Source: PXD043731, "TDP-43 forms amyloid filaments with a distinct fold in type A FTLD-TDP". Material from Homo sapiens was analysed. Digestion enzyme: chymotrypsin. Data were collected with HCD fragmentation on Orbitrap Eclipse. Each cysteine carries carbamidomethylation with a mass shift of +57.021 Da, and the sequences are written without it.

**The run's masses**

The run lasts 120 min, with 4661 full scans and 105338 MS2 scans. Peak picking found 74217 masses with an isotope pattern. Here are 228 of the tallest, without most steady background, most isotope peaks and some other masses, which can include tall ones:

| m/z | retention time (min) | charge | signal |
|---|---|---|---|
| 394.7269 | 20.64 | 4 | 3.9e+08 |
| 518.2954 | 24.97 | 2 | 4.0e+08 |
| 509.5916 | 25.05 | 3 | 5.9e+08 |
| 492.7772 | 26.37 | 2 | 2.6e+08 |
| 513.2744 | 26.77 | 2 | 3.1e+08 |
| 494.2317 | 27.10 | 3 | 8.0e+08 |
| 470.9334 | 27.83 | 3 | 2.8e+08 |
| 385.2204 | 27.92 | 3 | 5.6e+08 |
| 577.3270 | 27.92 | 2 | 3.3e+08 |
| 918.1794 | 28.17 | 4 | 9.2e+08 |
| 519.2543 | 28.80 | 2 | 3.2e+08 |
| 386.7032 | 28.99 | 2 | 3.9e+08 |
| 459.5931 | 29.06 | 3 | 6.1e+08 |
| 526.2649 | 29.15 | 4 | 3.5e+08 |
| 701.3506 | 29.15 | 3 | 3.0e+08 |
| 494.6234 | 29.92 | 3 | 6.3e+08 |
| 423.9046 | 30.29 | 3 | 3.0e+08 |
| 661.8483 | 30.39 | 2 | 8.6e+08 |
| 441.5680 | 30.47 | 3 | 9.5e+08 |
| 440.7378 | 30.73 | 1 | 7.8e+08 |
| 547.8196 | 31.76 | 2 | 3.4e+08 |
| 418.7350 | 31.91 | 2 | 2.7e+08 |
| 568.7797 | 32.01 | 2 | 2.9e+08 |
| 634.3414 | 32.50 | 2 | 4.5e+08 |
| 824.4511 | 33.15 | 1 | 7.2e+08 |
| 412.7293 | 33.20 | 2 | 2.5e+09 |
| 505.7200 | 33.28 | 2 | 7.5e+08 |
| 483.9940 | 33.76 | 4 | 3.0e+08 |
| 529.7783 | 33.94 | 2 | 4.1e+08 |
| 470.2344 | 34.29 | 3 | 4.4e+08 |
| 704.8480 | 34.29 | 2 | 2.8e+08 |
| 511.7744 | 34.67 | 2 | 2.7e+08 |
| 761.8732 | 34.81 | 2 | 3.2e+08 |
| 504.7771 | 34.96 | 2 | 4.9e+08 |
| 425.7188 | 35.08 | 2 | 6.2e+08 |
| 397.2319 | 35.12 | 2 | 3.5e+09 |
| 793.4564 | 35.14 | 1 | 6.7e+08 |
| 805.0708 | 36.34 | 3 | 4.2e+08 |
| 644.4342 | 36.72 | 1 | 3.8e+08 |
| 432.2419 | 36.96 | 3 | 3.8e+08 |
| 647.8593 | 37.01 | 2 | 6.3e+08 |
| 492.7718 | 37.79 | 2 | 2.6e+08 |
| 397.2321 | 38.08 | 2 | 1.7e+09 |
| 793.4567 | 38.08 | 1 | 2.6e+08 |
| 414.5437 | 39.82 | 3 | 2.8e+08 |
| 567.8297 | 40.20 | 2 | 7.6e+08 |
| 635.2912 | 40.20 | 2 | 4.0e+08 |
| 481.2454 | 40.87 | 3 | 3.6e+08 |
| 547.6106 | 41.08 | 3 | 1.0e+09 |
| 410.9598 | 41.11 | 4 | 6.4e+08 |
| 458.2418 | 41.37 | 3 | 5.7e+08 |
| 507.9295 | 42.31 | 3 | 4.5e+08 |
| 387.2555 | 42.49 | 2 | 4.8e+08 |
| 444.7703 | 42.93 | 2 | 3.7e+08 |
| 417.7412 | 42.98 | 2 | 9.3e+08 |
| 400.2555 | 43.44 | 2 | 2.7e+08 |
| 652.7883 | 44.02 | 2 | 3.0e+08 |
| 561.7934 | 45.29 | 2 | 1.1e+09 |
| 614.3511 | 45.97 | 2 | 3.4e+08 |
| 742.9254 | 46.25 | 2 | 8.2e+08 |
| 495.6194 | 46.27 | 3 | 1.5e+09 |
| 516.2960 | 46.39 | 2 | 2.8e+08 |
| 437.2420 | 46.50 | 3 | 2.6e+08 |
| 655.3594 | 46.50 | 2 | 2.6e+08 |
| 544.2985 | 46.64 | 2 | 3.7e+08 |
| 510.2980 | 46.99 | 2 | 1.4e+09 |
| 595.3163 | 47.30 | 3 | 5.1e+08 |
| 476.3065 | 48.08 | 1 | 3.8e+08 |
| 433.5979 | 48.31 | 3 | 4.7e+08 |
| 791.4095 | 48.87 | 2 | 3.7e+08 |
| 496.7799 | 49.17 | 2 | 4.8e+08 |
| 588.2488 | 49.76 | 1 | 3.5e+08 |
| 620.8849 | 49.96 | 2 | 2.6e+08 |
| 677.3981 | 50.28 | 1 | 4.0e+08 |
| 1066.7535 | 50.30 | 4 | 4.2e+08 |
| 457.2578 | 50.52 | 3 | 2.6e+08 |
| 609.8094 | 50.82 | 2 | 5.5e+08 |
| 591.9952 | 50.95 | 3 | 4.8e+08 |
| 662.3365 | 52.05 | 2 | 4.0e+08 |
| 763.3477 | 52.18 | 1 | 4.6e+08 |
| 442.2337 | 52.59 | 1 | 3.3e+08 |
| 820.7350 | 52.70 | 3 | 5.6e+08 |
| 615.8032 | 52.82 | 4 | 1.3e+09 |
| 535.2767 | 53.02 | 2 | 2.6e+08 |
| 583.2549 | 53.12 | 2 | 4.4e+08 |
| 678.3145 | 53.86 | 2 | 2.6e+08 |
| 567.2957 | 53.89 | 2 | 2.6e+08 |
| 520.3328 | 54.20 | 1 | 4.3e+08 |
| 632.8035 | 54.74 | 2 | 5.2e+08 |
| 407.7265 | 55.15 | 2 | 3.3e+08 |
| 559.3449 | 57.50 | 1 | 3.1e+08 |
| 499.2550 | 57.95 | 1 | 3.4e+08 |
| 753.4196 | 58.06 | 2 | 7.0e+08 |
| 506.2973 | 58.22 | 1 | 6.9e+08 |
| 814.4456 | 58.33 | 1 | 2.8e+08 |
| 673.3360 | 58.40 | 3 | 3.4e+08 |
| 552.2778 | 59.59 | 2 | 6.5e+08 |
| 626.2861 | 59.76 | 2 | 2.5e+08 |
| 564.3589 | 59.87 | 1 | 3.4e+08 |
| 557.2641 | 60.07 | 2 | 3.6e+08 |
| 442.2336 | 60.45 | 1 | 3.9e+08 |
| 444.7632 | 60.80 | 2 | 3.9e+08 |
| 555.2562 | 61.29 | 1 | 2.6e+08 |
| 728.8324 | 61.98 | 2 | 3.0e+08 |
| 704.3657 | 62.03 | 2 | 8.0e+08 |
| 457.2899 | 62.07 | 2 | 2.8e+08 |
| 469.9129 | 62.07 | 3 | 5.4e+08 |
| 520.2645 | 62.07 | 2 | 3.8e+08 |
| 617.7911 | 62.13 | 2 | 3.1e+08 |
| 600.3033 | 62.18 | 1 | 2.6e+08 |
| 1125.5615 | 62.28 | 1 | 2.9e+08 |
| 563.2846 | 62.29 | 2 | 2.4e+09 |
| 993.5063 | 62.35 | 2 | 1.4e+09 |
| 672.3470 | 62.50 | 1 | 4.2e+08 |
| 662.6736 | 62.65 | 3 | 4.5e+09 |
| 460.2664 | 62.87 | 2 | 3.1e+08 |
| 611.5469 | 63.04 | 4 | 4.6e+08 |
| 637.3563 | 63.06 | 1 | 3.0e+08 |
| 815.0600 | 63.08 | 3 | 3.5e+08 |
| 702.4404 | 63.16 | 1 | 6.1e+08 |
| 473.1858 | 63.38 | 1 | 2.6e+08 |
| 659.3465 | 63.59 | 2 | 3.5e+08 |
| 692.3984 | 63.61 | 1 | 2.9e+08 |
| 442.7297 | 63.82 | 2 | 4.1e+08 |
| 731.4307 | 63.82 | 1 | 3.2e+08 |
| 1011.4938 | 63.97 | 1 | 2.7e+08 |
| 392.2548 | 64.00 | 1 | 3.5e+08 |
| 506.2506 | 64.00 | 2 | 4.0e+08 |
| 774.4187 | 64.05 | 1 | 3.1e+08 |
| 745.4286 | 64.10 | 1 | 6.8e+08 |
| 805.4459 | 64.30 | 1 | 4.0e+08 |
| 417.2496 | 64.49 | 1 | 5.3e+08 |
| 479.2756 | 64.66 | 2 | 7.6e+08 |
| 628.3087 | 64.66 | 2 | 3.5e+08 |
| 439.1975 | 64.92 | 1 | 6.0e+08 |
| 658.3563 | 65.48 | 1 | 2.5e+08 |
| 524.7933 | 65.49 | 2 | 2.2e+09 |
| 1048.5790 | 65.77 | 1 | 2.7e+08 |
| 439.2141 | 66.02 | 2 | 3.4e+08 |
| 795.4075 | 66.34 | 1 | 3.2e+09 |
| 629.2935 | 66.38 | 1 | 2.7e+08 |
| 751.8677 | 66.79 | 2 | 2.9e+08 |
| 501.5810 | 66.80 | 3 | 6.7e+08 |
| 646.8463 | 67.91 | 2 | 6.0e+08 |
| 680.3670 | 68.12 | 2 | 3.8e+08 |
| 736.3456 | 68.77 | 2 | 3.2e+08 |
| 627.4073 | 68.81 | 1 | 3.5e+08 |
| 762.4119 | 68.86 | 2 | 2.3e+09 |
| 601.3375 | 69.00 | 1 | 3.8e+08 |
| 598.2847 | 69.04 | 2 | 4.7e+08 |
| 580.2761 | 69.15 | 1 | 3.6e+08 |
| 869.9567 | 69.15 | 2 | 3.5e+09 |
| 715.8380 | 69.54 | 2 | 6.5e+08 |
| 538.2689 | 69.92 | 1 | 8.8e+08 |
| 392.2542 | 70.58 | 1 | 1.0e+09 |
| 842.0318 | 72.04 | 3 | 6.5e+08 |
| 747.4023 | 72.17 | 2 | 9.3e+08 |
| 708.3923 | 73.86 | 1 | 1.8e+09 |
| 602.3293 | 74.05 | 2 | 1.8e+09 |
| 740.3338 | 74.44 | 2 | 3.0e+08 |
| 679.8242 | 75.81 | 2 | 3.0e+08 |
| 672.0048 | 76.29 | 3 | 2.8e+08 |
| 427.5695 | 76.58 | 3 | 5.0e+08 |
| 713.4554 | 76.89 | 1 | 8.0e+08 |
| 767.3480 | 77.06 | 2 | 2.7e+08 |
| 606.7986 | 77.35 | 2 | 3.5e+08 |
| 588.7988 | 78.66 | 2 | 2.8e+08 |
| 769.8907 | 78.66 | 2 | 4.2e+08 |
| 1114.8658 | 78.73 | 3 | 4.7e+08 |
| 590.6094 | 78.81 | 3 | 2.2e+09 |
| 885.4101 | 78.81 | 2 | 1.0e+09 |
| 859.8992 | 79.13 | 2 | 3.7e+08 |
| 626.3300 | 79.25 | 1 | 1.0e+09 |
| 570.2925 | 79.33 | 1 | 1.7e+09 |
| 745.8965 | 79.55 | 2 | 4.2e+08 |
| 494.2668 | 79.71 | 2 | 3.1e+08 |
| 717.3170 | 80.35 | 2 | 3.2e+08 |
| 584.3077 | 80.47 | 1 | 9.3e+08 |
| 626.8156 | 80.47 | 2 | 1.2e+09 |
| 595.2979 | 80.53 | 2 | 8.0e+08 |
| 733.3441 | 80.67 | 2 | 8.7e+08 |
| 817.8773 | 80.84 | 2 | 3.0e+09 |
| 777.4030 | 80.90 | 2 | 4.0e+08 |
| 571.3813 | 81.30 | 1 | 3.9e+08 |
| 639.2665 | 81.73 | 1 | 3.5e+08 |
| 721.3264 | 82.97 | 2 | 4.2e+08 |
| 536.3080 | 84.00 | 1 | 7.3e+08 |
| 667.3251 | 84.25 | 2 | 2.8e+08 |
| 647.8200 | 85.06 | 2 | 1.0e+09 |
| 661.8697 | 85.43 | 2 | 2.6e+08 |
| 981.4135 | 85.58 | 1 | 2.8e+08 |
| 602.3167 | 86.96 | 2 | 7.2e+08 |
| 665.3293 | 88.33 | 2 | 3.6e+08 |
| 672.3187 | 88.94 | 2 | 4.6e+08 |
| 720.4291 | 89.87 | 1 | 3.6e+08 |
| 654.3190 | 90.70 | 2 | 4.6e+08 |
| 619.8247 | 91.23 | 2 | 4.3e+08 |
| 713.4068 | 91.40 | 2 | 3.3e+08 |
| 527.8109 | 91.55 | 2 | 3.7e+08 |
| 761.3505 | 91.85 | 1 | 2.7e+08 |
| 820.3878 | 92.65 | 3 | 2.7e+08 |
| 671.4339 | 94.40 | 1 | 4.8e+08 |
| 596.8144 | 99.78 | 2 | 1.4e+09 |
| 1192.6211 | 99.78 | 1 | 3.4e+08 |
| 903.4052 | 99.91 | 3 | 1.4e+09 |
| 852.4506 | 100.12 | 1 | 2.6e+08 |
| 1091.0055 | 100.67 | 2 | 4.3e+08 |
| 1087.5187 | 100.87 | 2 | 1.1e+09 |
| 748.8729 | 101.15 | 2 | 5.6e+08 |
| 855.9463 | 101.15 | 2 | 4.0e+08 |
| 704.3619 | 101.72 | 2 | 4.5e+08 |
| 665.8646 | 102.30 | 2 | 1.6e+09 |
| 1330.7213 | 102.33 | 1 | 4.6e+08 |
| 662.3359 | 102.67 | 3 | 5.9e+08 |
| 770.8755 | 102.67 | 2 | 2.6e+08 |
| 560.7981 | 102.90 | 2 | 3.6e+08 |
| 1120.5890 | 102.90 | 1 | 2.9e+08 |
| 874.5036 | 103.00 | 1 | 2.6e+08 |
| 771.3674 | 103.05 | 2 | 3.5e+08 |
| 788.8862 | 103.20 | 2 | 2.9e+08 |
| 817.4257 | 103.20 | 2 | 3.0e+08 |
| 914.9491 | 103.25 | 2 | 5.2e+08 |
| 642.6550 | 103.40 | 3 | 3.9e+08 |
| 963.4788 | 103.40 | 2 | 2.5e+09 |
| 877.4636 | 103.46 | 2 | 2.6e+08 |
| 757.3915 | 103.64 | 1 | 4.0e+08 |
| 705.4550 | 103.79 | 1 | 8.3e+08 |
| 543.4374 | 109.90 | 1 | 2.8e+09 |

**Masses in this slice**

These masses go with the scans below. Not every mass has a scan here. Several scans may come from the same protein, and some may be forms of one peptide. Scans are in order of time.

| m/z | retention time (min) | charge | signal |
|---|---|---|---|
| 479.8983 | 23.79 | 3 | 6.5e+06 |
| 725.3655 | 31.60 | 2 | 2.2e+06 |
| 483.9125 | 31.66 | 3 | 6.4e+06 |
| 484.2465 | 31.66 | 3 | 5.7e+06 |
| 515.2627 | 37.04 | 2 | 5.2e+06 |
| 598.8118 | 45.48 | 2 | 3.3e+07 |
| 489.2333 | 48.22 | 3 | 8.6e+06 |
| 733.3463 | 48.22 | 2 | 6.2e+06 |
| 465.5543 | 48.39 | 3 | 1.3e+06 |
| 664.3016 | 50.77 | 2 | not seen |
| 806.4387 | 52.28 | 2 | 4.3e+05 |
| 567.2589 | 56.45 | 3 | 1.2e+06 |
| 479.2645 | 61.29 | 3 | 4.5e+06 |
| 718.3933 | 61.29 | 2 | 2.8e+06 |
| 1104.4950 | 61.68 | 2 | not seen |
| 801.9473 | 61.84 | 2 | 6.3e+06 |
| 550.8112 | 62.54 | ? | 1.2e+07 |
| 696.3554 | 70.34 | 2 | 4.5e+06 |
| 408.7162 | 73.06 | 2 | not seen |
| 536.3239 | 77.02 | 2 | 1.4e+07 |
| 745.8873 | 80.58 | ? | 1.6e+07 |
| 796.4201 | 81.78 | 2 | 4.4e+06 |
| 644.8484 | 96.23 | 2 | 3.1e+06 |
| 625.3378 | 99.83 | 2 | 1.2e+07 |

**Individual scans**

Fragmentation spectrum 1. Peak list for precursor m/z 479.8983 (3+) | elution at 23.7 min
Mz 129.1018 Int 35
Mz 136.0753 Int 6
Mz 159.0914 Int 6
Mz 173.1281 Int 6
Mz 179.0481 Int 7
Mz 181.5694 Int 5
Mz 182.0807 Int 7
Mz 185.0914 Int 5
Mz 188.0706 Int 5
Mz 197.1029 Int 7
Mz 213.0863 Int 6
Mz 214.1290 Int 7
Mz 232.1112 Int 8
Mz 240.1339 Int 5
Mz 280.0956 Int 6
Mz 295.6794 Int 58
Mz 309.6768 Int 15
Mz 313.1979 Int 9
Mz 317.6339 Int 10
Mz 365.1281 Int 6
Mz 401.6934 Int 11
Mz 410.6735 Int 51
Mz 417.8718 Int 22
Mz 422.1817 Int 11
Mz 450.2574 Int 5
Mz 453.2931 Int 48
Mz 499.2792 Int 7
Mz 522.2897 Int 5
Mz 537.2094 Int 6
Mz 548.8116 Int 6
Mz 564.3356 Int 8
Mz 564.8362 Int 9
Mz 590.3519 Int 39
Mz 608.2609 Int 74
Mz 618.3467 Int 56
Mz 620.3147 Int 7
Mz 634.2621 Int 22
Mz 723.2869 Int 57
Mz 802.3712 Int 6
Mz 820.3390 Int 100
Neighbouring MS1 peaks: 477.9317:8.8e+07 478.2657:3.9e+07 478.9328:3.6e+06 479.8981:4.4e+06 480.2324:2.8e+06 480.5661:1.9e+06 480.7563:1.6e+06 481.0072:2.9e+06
Likeliest peptide: GRVPAHPDSRCW - 99%
Annotation: immonium W = 159.0914; internal-PD-CO = 185.0914; b2-NH3 = 197.1029; internal-PD = 213.0863; b2 = 214.1290; b6^2 = 309.6768; b3 = 313.1979; y2 = 365.1281; y6^2 = 410.6735; a6 = 590.3519; y4 = 608.2609; b6 = 618.3467; y5 = 723.2869; y6 = 820.3390

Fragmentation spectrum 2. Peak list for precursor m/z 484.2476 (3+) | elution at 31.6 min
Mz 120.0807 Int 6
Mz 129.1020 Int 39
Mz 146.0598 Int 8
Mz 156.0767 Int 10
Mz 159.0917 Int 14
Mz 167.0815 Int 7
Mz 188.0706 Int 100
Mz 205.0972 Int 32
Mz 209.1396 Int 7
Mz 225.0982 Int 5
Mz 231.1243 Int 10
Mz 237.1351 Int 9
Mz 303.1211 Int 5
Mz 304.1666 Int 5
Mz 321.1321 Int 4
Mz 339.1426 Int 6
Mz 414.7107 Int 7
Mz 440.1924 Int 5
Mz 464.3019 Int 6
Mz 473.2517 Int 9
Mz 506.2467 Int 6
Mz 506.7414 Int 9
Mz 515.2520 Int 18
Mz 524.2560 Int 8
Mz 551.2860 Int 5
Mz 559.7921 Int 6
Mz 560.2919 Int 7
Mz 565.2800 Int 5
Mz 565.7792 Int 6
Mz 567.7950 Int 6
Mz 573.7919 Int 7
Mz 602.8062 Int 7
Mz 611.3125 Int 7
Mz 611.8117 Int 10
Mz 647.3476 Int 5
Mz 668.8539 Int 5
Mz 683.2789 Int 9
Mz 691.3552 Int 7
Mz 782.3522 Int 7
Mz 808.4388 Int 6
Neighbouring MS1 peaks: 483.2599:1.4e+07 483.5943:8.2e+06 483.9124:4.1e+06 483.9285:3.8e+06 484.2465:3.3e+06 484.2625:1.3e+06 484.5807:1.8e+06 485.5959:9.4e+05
Likeliest peptide: NSHTQDVKHVVW as its M+1 isotope - 99%
Annotation: immonium W = 159.0917; y1 = 205.0972; y2 = 304.1666; b3-H2O = 321.1321; b3 = 339.1426; b4 = 440.1924; internal-VKHV = 464.3019; b9-H2O^2 = 515.2520; b9^2 = 524.2560; b10-NH3^2 = 565.2800; b10-NH3^2 iso1 = 565.7792; b10^2 = 573.7919; b6 = 683.2789; b7 = 782.3522

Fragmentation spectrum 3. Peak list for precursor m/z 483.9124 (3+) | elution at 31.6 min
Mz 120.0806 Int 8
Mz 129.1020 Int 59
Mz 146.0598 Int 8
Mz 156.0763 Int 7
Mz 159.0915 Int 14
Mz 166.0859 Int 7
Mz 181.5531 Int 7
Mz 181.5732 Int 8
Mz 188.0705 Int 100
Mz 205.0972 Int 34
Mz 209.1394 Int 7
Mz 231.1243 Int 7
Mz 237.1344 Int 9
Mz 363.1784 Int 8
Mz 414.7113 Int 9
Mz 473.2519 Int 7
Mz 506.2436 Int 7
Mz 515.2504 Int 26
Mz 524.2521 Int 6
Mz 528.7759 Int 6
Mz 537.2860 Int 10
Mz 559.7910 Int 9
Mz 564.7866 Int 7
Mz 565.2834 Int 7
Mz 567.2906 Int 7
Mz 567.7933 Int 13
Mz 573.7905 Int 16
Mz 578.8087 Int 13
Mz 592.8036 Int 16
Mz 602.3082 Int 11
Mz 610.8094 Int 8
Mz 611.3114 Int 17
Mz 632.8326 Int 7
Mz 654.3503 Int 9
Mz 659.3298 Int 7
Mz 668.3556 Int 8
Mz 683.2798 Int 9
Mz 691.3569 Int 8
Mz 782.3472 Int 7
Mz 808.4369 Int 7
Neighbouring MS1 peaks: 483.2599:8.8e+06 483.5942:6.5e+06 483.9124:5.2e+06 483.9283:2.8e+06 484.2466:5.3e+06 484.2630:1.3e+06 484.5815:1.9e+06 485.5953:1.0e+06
Likeliest peptide: NSHTQDVKHVVW - 99%
Annotation: immonium W = 159.0915; y1 = 205.0972; b9-H2O^2 = 515.2504; b9^2 = 524.2521; b10-H2O^2 = 564.7866; b10-NH3^2 = 565.2834; b10^2 = 573.7905; y11-H2O^2 = 659.3298; y11^2 = 668.3556; b6 = 683.2798; b7 = 782.3472

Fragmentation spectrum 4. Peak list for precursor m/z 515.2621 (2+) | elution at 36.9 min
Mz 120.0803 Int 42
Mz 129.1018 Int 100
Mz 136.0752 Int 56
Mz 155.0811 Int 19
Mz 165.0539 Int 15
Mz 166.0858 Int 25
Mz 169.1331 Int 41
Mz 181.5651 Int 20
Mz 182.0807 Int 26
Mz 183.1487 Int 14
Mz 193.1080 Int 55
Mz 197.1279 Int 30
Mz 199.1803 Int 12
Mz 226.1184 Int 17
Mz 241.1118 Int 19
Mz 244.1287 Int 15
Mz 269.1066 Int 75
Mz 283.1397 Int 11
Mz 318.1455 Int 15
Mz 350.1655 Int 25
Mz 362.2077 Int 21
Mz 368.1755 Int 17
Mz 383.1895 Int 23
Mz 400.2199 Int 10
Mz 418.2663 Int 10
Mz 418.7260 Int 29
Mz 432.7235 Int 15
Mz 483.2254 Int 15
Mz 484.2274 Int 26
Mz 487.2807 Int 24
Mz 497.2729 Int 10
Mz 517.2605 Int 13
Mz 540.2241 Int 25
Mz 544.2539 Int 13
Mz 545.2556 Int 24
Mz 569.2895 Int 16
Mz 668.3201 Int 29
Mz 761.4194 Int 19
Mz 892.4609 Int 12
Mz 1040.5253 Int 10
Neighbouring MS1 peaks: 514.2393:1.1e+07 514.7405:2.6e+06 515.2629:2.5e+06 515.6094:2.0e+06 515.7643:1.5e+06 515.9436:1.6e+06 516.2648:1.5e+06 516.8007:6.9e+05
Likeliest peptide: HMVGDKPVF - 99%
Annotation: immonium F = 120.0803; y1 = 166.0858; a2 = 241.1118; b2 = 269.1066; b3-H2O = 350.1655; y3 = 362.2077; b3 = 368.1755; b7^2 = 383.1895; internal-VGDK = 400.2199; b8^2 = 432.7235; b5 = 540.2241; b6 = 668.3201; y7 = 761.4194; y8 = 892.4609

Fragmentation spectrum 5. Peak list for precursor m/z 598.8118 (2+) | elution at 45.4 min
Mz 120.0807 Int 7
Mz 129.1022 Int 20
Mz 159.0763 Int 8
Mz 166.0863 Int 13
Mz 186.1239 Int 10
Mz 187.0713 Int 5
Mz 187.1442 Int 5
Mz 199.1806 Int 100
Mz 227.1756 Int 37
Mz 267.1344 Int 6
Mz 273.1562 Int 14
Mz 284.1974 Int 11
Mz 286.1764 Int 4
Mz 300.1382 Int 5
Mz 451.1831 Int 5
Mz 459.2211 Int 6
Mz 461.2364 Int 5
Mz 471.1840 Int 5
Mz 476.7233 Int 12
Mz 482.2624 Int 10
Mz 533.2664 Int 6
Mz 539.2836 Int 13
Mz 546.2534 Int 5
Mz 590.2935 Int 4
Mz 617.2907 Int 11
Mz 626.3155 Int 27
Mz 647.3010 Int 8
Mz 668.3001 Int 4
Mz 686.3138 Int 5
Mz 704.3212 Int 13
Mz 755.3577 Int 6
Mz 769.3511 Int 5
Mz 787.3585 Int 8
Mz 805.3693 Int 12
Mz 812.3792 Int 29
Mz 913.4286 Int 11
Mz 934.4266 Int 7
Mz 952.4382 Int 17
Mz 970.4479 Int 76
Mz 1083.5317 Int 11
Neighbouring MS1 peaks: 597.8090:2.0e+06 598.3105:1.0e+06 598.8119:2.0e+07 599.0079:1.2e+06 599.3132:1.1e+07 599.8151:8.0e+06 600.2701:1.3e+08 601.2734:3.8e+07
Likeliest peptide: LLGTGESGKSTF - 99%
Annotation: immonium F = 120.0807; internal-GT = 159.0763; y1 = 166.0863; internal-GK = 186.1239; internal-GE = 187.0713; a2 = 199.1806; b2 = 227.1756; y2 = 267.1344; internal-SGK = 273.1562; b3 = 284.1974; y10-H2O^2 = 476.7233; y4 = 482.2624; y11-H2O^2 = 533.2664; y5 = 539.2836; precursor-NH3^2 = 590.2935; y6 = 626.3155; y7 = 755.3577; y8 = 812.3792; y9 = 913.4286; y10-H2O = 952.4382; y10 = 970.4479; y11 = 1083.5317

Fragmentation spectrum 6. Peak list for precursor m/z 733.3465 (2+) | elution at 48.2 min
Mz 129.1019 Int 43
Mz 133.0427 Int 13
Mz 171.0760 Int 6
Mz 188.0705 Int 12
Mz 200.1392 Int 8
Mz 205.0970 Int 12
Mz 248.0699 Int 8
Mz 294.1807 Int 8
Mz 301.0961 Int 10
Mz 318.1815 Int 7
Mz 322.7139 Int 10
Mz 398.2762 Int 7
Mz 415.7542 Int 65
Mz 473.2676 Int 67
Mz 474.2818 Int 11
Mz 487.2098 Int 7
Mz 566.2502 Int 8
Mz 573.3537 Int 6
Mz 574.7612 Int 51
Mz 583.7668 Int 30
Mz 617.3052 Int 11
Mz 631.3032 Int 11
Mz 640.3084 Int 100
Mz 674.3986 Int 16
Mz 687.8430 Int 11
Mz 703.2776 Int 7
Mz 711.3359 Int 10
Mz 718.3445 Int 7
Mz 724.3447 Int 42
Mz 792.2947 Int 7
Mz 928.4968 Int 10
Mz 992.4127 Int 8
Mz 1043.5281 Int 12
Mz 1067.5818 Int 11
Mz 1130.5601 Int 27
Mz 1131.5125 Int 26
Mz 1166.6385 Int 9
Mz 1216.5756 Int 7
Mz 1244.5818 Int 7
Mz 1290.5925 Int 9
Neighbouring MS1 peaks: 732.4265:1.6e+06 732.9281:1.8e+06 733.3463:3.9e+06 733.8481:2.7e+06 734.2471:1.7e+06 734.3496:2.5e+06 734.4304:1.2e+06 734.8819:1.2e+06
Likeliest peptide: ASCSDDRTVRIW - 99%
Annotation: immonium C(cam) = 133.0427; y1 = 205.0970; internal-SC = 248.0699; b3-H2O = 301.0961; y2 = 318.1815; y6^2 = 415.7542; y7^2 = 473.2676; y3 = 474.2818; b10-NH3^2 = 566.2502; y4 = 573.3537; b10^2 = 574.7612; b11^2 = 631.3032; y5 = 674.3986; precursor-H2O^2 = 724.3447; b7 = 792.2947; y7-NH3 = 928.4968; b9 = 992.4127; y8-NH3 = 1043.5281; y9-NH3 = 1130.5601; b11-NH3 = 1244.5818; y10-NH3 = 1290.5925

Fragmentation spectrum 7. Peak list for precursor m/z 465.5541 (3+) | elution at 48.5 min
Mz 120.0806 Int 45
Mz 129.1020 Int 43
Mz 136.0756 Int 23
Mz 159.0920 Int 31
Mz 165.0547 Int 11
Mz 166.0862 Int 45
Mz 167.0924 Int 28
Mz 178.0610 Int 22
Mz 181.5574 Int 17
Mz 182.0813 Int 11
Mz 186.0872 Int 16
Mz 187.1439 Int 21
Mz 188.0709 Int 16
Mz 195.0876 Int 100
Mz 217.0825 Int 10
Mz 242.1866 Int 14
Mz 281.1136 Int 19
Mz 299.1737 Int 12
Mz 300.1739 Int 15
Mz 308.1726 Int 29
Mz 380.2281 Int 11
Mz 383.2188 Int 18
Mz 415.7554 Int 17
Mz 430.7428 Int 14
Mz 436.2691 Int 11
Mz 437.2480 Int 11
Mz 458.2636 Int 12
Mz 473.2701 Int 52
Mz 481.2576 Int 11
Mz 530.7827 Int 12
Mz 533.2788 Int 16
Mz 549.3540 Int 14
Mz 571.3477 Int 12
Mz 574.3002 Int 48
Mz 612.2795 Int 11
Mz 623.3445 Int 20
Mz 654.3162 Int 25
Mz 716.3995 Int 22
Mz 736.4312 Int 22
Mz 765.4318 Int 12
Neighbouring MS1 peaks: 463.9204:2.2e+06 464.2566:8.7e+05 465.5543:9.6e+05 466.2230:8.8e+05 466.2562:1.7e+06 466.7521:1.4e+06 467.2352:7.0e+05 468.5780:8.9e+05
Likeliest peptide: SCSDDRTVRIW - 99%
Annotation: immonium W = 159.0920; y2-H2O = 300.1739; y6^2 = 415.7554; y7^2 = 473.2701; y8^2 = 530.7827; y9^2 = 574.3002; y10^2 = 654.3162

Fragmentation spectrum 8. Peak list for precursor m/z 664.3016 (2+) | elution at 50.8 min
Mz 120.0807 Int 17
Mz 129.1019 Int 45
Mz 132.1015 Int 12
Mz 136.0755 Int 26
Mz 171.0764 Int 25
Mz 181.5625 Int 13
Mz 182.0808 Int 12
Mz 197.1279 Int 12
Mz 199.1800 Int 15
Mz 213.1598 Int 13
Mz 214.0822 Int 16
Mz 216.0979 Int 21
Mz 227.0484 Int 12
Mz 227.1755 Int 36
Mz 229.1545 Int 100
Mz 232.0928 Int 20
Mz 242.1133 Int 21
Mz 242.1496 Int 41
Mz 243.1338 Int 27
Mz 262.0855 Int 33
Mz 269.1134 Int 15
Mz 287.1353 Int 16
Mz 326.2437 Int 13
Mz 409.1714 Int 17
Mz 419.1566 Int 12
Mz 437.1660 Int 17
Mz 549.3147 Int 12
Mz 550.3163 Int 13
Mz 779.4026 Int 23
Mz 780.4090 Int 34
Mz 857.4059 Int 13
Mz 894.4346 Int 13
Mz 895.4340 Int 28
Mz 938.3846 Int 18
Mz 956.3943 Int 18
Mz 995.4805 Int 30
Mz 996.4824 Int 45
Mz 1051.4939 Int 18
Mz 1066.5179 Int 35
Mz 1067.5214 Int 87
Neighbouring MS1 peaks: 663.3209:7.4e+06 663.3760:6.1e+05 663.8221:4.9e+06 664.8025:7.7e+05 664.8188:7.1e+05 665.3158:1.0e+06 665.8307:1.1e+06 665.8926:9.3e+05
Likeliest peptide: TCATDTENIRF - 99%
Annotation: immonium F = 120.0807; b2 = 262.0855; y4 = 549.3147; y6 = 779.4026; y7 = 894.4346; y8 = 995.4805; y9 = 1066.5179

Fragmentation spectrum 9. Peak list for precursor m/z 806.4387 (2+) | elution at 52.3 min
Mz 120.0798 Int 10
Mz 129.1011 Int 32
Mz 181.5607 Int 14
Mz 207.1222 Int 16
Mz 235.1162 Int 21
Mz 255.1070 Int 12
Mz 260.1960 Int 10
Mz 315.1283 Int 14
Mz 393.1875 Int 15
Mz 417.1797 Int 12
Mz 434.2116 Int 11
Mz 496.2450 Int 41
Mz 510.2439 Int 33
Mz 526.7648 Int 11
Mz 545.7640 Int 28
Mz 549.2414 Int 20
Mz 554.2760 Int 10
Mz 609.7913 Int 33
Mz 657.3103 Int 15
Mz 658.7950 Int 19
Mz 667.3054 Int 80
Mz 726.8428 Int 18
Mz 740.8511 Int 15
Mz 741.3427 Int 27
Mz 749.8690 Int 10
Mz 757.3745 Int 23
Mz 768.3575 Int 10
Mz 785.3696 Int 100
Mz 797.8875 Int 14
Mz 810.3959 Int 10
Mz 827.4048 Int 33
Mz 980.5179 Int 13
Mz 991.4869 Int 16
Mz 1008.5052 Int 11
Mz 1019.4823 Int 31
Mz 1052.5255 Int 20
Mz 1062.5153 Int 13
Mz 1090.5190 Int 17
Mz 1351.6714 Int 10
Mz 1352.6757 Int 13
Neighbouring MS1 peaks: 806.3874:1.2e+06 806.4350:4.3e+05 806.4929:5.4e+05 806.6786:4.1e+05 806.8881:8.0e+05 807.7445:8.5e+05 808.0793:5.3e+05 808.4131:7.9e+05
Likeliest peptide: SFQPRGHLEIGEKL as its M+1 isotope - 60% / none of these - 40%
Annotation: immonium F = 120.0798; y2 = 260.1960; b9^2 = 526.7648; b7 = 810.3959; b9 = 1052.5255; b12 = 1351.6714; b12 iso1 = 1352.6757

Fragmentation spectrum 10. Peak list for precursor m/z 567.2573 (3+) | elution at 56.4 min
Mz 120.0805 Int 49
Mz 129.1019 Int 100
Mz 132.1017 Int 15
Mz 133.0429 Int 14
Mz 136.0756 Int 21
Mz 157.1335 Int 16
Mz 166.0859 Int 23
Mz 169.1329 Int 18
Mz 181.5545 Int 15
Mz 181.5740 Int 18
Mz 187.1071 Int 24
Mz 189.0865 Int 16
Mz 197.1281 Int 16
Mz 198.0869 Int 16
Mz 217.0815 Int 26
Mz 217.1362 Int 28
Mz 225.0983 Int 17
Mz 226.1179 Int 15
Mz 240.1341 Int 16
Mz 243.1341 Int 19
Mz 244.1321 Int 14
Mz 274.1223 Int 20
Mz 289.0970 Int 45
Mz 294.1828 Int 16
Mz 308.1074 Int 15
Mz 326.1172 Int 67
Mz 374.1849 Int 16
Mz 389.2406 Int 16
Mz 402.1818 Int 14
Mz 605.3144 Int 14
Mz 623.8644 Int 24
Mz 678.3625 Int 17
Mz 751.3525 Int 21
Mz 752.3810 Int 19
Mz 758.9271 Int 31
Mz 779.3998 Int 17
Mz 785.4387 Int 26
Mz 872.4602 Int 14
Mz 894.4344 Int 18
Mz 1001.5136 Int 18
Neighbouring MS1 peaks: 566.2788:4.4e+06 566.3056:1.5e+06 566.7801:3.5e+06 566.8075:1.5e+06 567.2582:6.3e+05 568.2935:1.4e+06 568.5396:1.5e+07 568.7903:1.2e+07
Likeliest peptide: SHFTCATDTENIRF as its M+1 isotope - 90%
Annotation: immonium F = 120.0805; immonium C(cam) = 133.0429; y1 = 166.0859; b2 = 225.0983; y5 = 678.3625; y6 = 779.3998; y7 = 894.4344

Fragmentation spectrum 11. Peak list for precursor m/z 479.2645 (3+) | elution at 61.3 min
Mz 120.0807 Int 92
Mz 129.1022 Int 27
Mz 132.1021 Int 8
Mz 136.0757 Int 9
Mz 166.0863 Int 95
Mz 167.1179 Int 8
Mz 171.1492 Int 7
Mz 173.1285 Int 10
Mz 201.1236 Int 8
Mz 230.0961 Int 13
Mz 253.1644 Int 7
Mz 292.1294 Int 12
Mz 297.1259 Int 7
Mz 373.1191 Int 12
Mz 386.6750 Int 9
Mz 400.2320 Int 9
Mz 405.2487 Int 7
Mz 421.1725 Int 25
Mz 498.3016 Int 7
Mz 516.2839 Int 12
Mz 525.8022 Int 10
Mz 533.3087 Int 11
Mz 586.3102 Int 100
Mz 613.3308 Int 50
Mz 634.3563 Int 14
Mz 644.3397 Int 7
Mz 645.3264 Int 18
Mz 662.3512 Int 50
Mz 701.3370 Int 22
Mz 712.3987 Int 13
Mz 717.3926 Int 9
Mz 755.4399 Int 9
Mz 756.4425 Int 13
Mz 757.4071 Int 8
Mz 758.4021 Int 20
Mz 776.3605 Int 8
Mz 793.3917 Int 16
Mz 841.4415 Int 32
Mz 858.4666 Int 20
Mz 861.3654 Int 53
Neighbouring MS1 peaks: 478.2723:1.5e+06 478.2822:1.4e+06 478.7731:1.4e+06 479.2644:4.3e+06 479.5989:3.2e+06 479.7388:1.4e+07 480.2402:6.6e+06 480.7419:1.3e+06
Likeliest peptide: IREVDVEKVTTF - 90%
Annotation: immonium F = 120.0807; y1 = 166.0863; b2-NH3 = 253.1644; b4 = 498.3016; b9-H2O^2 = 525.8022; b5 = 613.3308; b6 = 712.3987; b7 = 841.4415
Further peaks fit a co-eluting peptide: KLYQEMF, charge 2, m/z 479.74; its peaks: y2 = 297.1259; b3 = 405.2487; b4 = 533.3087; b5 = 662.3512; b6 = 793.3917

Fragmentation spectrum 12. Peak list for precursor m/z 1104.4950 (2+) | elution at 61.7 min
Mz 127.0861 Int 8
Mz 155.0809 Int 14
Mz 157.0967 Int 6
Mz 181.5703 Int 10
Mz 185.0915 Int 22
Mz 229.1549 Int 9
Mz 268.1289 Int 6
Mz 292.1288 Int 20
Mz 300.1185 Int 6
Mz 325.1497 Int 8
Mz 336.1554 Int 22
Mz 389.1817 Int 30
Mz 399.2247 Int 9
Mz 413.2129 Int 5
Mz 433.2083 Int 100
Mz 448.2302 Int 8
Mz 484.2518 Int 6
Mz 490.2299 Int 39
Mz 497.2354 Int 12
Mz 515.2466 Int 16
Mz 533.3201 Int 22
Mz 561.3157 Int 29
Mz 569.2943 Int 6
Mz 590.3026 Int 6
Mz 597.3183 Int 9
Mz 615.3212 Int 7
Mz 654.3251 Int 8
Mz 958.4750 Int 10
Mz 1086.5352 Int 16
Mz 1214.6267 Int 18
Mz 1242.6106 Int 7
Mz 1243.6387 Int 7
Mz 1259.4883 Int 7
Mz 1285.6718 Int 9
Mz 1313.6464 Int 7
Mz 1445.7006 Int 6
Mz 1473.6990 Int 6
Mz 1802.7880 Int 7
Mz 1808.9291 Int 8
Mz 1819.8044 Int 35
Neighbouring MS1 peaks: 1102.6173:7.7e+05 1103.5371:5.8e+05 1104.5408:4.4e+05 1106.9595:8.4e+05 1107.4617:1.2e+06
Likeliest peptide: RQYLPGNEQGVACSGSDPSW - 90%
Annotation: y2 = 292.1288; internal-SDP = 300.1185; y3 = 389.1817; b3 = 448.2302; a4 = 533.3201; b4 = 561.3157; b8 = 958.4750; b9 = 1086.5352; a11 = 1214.6267; b11 = 1242.6106; a12 = 1285.6718; b12 = 1313.6464; a13 = 1445.7006; b13 = 1473.6990; b17-NH3 = 1802.7880; b17 = 1819.8044

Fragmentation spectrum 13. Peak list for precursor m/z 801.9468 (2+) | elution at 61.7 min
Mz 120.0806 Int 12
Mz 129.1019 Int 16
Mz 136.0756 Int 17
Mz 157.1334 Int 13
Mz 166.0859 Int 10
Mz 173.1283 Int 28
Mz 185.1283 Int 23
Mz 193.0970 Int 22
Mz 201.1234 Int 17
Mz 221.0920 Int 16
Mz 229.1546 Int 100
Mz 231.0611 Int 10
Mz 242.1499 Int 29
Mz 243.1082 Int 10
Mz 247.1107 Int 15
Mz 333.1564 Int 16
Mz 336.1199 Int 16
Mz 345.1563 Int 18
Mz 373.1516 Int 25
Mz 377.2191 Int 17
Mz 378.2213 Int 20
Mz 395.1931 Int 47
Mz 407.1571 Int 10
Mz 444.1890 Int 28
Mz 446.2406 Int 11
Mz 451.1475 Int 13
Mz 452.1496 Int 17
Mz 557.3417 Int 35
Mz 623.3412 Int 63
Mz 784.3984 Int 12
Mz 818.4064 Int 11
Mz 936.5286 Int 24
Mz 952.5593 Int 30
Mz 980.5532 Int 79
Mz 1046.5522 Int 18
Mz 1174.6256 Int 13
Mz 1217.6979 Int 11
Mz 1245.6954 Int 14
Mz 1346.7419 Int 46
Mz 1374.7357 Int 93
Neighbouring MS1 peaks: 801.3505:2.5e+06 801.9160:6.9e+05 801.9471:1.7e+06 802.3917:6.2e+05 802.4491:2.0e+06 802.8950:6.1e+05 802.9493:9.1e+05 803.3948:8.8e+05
Likeliest peptide: TVTVRPPTQPPAEPL - 90%
Annotation: a2 = 173.1283; b2 = 201.1234; y2 = 229.1546; internal-PPAE = 395.1931; b5 = 557.3417; y6 = 623.3412; a9 = 952.5593; b9 = 980.5532; y10 = 1046.5522; a12 = 1217.6979; b12 = 1245.6954; a13 = 1346.7419; b13 = 1374.7357

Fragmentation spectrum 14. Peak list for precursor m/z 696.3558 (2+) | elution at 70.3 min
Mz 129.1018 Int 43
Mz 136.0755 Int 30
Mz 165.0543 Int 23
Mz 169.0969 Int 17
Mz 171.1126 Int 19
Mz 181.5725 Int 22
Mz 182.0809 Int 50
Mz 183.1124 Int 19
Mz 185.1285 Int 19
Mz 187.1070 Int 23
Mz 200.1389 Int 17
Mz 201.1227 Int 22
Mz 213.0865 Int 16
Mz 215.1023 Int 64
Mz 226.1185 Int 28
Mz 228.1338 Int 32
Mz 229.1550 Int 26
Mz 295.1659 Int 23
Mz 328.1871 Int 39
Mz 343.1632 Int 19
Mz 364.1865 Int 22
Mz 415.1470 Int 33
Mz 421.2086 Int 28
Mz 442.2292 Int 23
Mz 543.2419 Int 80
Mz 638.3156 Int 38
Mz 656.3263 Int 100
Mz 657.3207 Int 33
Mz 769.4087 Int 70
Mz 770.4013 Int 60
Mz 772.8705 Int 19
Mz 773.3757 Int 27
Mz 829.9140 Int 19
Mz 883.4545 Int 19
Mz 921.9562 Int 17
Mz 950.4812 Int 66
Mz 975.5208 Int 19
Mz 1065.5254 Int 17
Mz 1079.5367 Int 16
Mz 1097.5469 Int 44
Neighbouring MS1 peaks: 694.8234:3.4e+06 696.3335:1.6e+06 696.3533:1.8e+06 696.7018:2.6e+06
Likeliest peptide: VDLNPDSDKIIY - 90%
Annotation: immonium Y = 136.0755; y1 = 182.0809; a2 = 187.1070; b2 = 215.1023; y2 = 295.1659; b3 = 328.1871; internal-DLN = 343.1632; internal-PDSD = 415.1470; b4 = 442.2292; internal-PDSDK = 543.2419; internal-PDSDKI = 656.3263; y8 = 950.4812; b10-H2O = 1079.5367; b10 = 1097.5469

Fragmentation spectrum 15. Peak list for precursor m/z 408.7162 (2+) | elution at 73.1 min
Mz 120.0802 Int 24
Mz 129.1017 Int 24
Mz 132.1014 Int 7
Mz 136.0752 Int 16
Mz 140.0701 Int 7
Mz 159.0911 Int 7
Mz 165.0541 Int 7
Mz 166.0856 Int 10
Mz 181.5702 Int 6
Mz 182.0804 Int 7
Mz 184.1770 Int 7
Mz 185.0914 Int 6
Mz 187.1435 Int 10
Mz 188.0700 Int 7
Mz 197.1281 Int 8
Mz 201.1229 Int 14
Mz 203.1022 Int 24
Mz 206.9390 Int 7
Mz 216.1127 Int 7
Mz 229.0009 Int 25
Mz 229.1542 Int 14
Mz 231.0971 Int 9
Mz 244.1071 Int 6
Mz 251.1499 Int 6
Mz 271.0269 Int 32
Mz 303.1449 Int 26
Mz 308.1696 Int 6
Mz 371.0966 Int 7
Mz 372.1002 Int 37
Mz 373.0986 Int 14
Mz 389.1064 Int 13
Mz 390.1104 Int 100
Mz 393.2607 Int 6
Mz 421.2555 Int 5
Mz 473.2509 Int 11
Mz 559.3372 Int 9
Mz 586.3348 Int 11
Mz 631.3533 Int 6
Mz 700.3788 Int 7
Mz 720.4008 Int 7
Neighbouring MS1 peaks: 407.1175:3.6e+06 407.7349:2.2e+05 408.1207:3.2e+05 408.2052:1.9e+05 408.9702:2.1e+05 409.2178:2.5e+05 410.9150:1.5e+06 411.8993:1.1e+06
Likeliest peptide: TELGLHF - 60% / none of these - 40%
Annotation: immonium F = 120.0802; y1 = 166.0856; a2 = 203.1022; b2 = 231.0971; y2 = 303.1449; internal-GLH = 308.1696; internal-LGLH = 421.2555; y4 = 473.2509; y5 = 586.3348

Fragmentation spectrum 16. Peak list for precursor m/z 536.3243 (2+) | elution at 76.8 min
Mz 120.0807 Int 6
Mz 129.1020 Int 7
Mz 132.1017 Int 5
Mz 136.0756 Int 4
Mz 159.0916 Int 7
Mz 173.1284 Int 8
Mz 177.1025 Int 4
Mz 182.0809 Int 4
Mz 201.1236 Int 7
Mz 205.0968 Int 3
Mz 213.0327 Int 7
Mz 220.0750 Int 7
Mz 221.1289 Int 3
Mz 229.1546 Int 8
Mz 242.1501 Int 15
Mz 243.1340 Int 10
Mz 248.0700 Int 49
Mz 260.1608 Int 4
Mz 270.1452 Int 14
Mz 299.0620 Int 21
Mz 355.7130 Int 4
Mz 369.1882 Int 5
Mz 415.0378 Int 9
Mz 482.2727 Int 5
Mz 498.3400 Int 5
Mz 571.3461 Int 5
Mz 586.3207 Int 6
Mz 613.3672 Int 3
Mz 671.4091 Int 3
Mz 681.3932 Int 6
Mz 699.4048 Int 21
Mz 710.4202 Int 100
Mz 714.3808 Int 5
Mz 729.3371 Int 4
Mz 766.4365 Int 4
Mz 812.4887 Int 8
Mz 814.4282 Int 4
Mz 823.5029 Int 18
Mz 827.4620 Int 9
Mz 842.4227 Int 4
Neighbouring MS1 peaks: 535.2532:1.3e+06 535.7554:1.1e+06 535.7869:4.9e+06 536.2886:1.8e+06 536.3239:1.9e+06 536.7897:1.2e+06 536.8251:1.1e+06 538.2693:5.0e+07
Likeliest peptide: AAVKDTILQL - 95%
Annotation: y1 = 132.1017; b3 = 242.1501; y2-NH3 = 243.1340; y2 = 260.1608; b6 = 586.3207; a7 = 671.4091; b7-H2O = 681.3932; b7 = 699.4048; b8 = 812.4887

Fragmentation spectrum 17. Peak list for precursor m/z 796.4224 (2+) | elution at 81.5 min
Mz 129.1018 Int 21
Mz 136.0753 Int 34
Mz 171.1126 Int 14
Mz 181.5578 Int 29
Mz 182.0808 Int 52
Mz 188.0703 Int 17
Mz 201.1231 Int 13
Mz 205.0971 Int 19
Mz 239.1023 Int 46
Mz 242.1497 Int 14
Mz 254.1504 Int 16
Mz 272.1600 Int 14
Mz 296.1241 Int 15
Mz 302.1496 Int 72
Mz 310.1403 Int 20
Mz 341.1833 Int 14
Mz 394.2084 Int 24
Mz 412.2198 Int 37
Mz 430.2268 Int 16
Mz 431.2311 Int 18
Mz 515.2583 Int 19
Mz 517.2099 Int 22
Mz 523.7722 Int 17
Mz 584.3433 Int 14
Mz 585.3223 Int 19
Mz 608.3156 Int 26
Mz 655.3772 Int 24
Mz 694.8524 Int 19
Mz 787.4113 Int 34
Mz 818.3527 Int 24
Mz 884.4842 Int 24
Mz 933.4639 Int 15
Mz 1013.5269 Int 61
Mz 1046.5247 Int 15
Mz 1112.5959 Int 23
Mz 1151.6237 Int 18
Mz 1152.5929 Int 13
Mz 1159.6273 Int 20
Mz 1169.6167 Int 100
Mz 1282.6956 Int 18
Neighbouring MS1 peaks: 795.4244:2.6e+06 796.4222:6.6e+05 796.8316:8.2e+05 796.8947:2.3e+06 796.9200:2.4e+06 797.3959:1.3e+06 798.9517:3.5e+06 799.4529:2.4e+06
Likeliest peptide: KDLNLAGTAEVGLAGY - 99%
Annotation: immonium Y = 136.0753; internal-GL = 171.1126; y1 = 182.0808; y2 = 239.1023; internal-LAG = 242.1497; y3 = 310.1403; b5 = 584.3433; b6 = 655.3772; precursor-H2O^2 = 787.4113; b9 = 884.4842; b10 = 1013.5269; b11 = 1112.5959; b12-NH3 = 1152.5929; b12 = 1169.6167; b13 = 1282.6956

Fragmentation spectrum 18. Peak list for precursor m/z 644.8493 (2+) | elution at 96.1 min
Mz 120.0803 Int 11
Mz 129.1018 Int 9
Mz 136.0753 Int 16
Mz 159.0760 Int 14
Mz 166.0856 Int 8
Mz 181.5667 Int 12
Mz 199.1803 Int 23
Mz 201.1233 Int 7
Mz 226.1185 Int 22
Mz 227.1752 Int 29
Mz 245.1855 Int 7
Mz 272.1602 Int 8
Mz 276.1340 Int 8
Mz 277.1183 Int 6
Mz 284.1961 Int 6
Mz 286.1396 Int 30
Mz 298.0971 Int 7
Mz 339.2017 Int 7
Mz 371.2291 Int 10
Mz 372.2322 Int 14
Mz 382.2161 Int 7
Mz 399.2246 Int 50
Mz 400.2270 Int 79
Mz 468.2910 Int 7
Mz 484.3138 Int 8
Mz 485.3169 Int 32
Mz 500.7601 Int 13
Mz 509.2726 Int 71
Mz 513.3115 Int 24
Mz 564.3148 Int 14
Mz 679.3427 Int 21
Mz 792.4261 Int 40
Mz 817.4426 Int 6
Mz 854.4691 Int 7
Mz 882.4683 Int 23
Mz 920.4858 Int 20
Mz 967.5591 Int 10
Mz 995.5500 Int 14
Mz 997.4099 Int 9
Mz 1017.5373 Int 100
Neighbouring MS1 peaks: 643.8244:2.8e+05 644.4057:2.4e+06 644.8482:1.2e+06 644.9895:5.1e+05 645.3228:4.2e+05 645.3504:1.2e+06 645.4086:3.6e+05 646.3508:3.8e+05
Likeliest peptide: SALPQLDIERF - 99%
Annotation: immonium F = 120.0803; b2 = 159.0760; y1 = 166.0856; b3 = 272.1602; internal-LPQ = 339.2017; y8-NH3^2 = 500.7601; y8^2 = 509.2726; y4 = 564.3148; y5 = 679.3427; y6 = 792.4261; y7 = 920.4858; y8 = 1017.5373

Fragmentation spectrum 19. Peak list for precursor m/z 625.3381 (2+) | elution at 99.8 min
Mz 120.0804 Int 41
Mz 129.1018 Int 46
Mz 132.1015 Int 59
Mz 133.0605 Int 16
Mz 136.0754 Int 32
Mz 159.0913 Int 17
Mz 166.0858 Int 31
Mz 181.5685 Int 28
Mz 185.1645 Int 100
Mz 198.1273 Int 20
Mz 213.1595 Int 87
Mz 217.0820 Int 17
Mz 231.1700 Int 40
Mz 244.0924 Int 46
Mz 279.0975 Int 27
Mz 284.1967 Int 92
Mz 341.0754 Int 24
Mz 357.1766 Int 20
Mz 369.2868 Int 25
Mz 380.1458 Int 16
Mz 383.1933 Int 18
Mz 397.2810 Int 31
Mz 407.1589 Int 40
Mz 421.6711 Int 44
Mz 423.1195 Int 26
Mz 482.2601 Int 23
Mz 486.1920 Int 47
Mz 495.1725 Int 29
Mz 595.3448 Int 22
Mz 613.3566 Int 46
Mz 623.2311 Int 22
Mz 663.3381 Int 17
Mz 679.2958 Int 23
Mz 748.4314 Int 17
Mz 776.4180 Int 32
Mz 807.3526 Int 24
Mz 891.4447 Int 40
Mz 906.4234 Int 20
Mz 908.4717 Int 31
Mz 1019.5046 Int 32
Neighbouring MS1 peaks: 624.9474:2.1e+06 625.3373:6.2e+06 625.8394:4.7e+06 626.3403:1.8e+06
Likeliest peptide: LVALSEYDQVL - 99%
Annotation: y1 = 132.1015; immonium Y = 136.0754; a2 = 185.1645; b2 = 213.1595; internal-SE = 217.0820; y2 = 231.1700; internal-DQ = 244.0924; internal-YD = 279.0975; b3 = 284.1967; a4 = 369.2868; internal-SEY = 380.1458; b4 = 397.2810; internal-YDQ = 407.1589; internal-SEYD = 495.1725; b6-H2O = 595.3448; b6 = 613.3566; b7 = 776.4180; b8 = 891.4447; b9 = 1019.5046

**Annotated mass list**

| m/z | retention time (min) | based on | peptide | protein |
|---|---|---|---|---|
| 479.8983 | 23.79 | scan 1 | GRVPAHPDSRCW | CIAO1 |
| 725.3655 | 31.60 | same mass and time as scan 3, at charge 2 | NSHTQDVKHVVW | CIAO1 |
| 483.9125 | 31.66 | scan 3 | NSHTQDVKHVVW | CIAO1 |
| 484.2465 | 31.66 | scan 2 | NSHTQDVKHVVW as its M+1 isotope | CIAO1 |
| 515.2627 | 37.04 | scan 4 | HMVGDKPVF | SARS2 |
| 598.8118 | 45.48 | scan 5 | LLGTGESGKSTF | GNA11 (or a close relative) |
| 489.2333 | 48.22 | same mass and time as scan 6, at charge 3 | ASCSDDRTVRIW | CIAO1 |
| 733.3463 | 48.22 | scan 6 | ASCSDDRTVRIW | CIAO1 |
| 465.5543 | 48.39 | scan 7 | SCSDDRTVRIW | CIAO1 |
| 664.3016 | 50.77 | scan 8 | TCATDTENIRF | GNA11 (or a close relative) |
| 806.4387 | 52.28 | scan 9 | SFQPRGHLEIGEKL as its M+1 isotope (uncertain) | SARS2, if the peptide is right |
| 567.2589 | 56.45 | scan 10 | SHFTCATDTENIRF as its M+1 isotope | GNA11 (or a close relative) |
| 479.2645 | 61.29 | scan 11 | IREVDVEKVTTF | GNA11 |
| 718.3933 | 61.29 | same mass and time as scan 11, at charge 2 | IREVDVEKVTTF | GNA11 |
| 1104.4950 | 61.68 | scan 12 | RQYLPGNEQGVACSGSDPSW | CIAO1 |
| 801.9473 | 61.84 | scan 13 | TVTVRPPTQPPAEPL | ADGRB2 |
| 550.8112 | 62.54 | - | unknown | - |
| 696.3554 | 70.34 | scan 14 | VDLNPDSDKIIY | GNA11 (or a close relative) |
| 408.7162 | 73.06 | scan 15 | TELGLHF (uncertain) | SARS2, if the peptide is right |
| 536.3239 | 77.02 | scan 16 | AAVKDTILQL | GNA11 (or a close relative) |
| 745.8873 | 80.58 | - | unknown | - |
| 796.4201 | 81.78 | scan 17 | KDLNLAGTAEVGLAGY | SARS2 |
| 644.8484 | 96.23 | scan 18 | SALPQLDIERF | SARS2 |
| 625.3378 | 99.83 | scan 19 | LVALSEYDQVL | GNA11 (or a close relative) |

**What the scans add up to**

- Scans 1, 2, 3, 6, 7 and 12: 5 peptides of Probable cytosolic iron-sulfur protein assembly protein CIAO1 (CIAO1, O76071). These scans cover residues 9-20, 147-158 and 210-241 of its 339 residues.
- Scans 4, 17 and 18: 3 peptides of Serine--tRNA ligase, mitochondrial (SARS2, Q9NP81). These scans cover residues 53-63, 190-198 and 292-307 of its 518 residues. Scans 9 and 15 may belong here too.
- Scans 5, 8, 10, 11, 14, 16 and 19: 7 peptides of Guanine nucleotide-binding protein subunit alpha-11 (GNA11, P29992). These scans cover residues 44-55, 113-124, 229-239, 314-339 and 342-351 of its 359 residues. 6 of the peptides could also come from a close relative.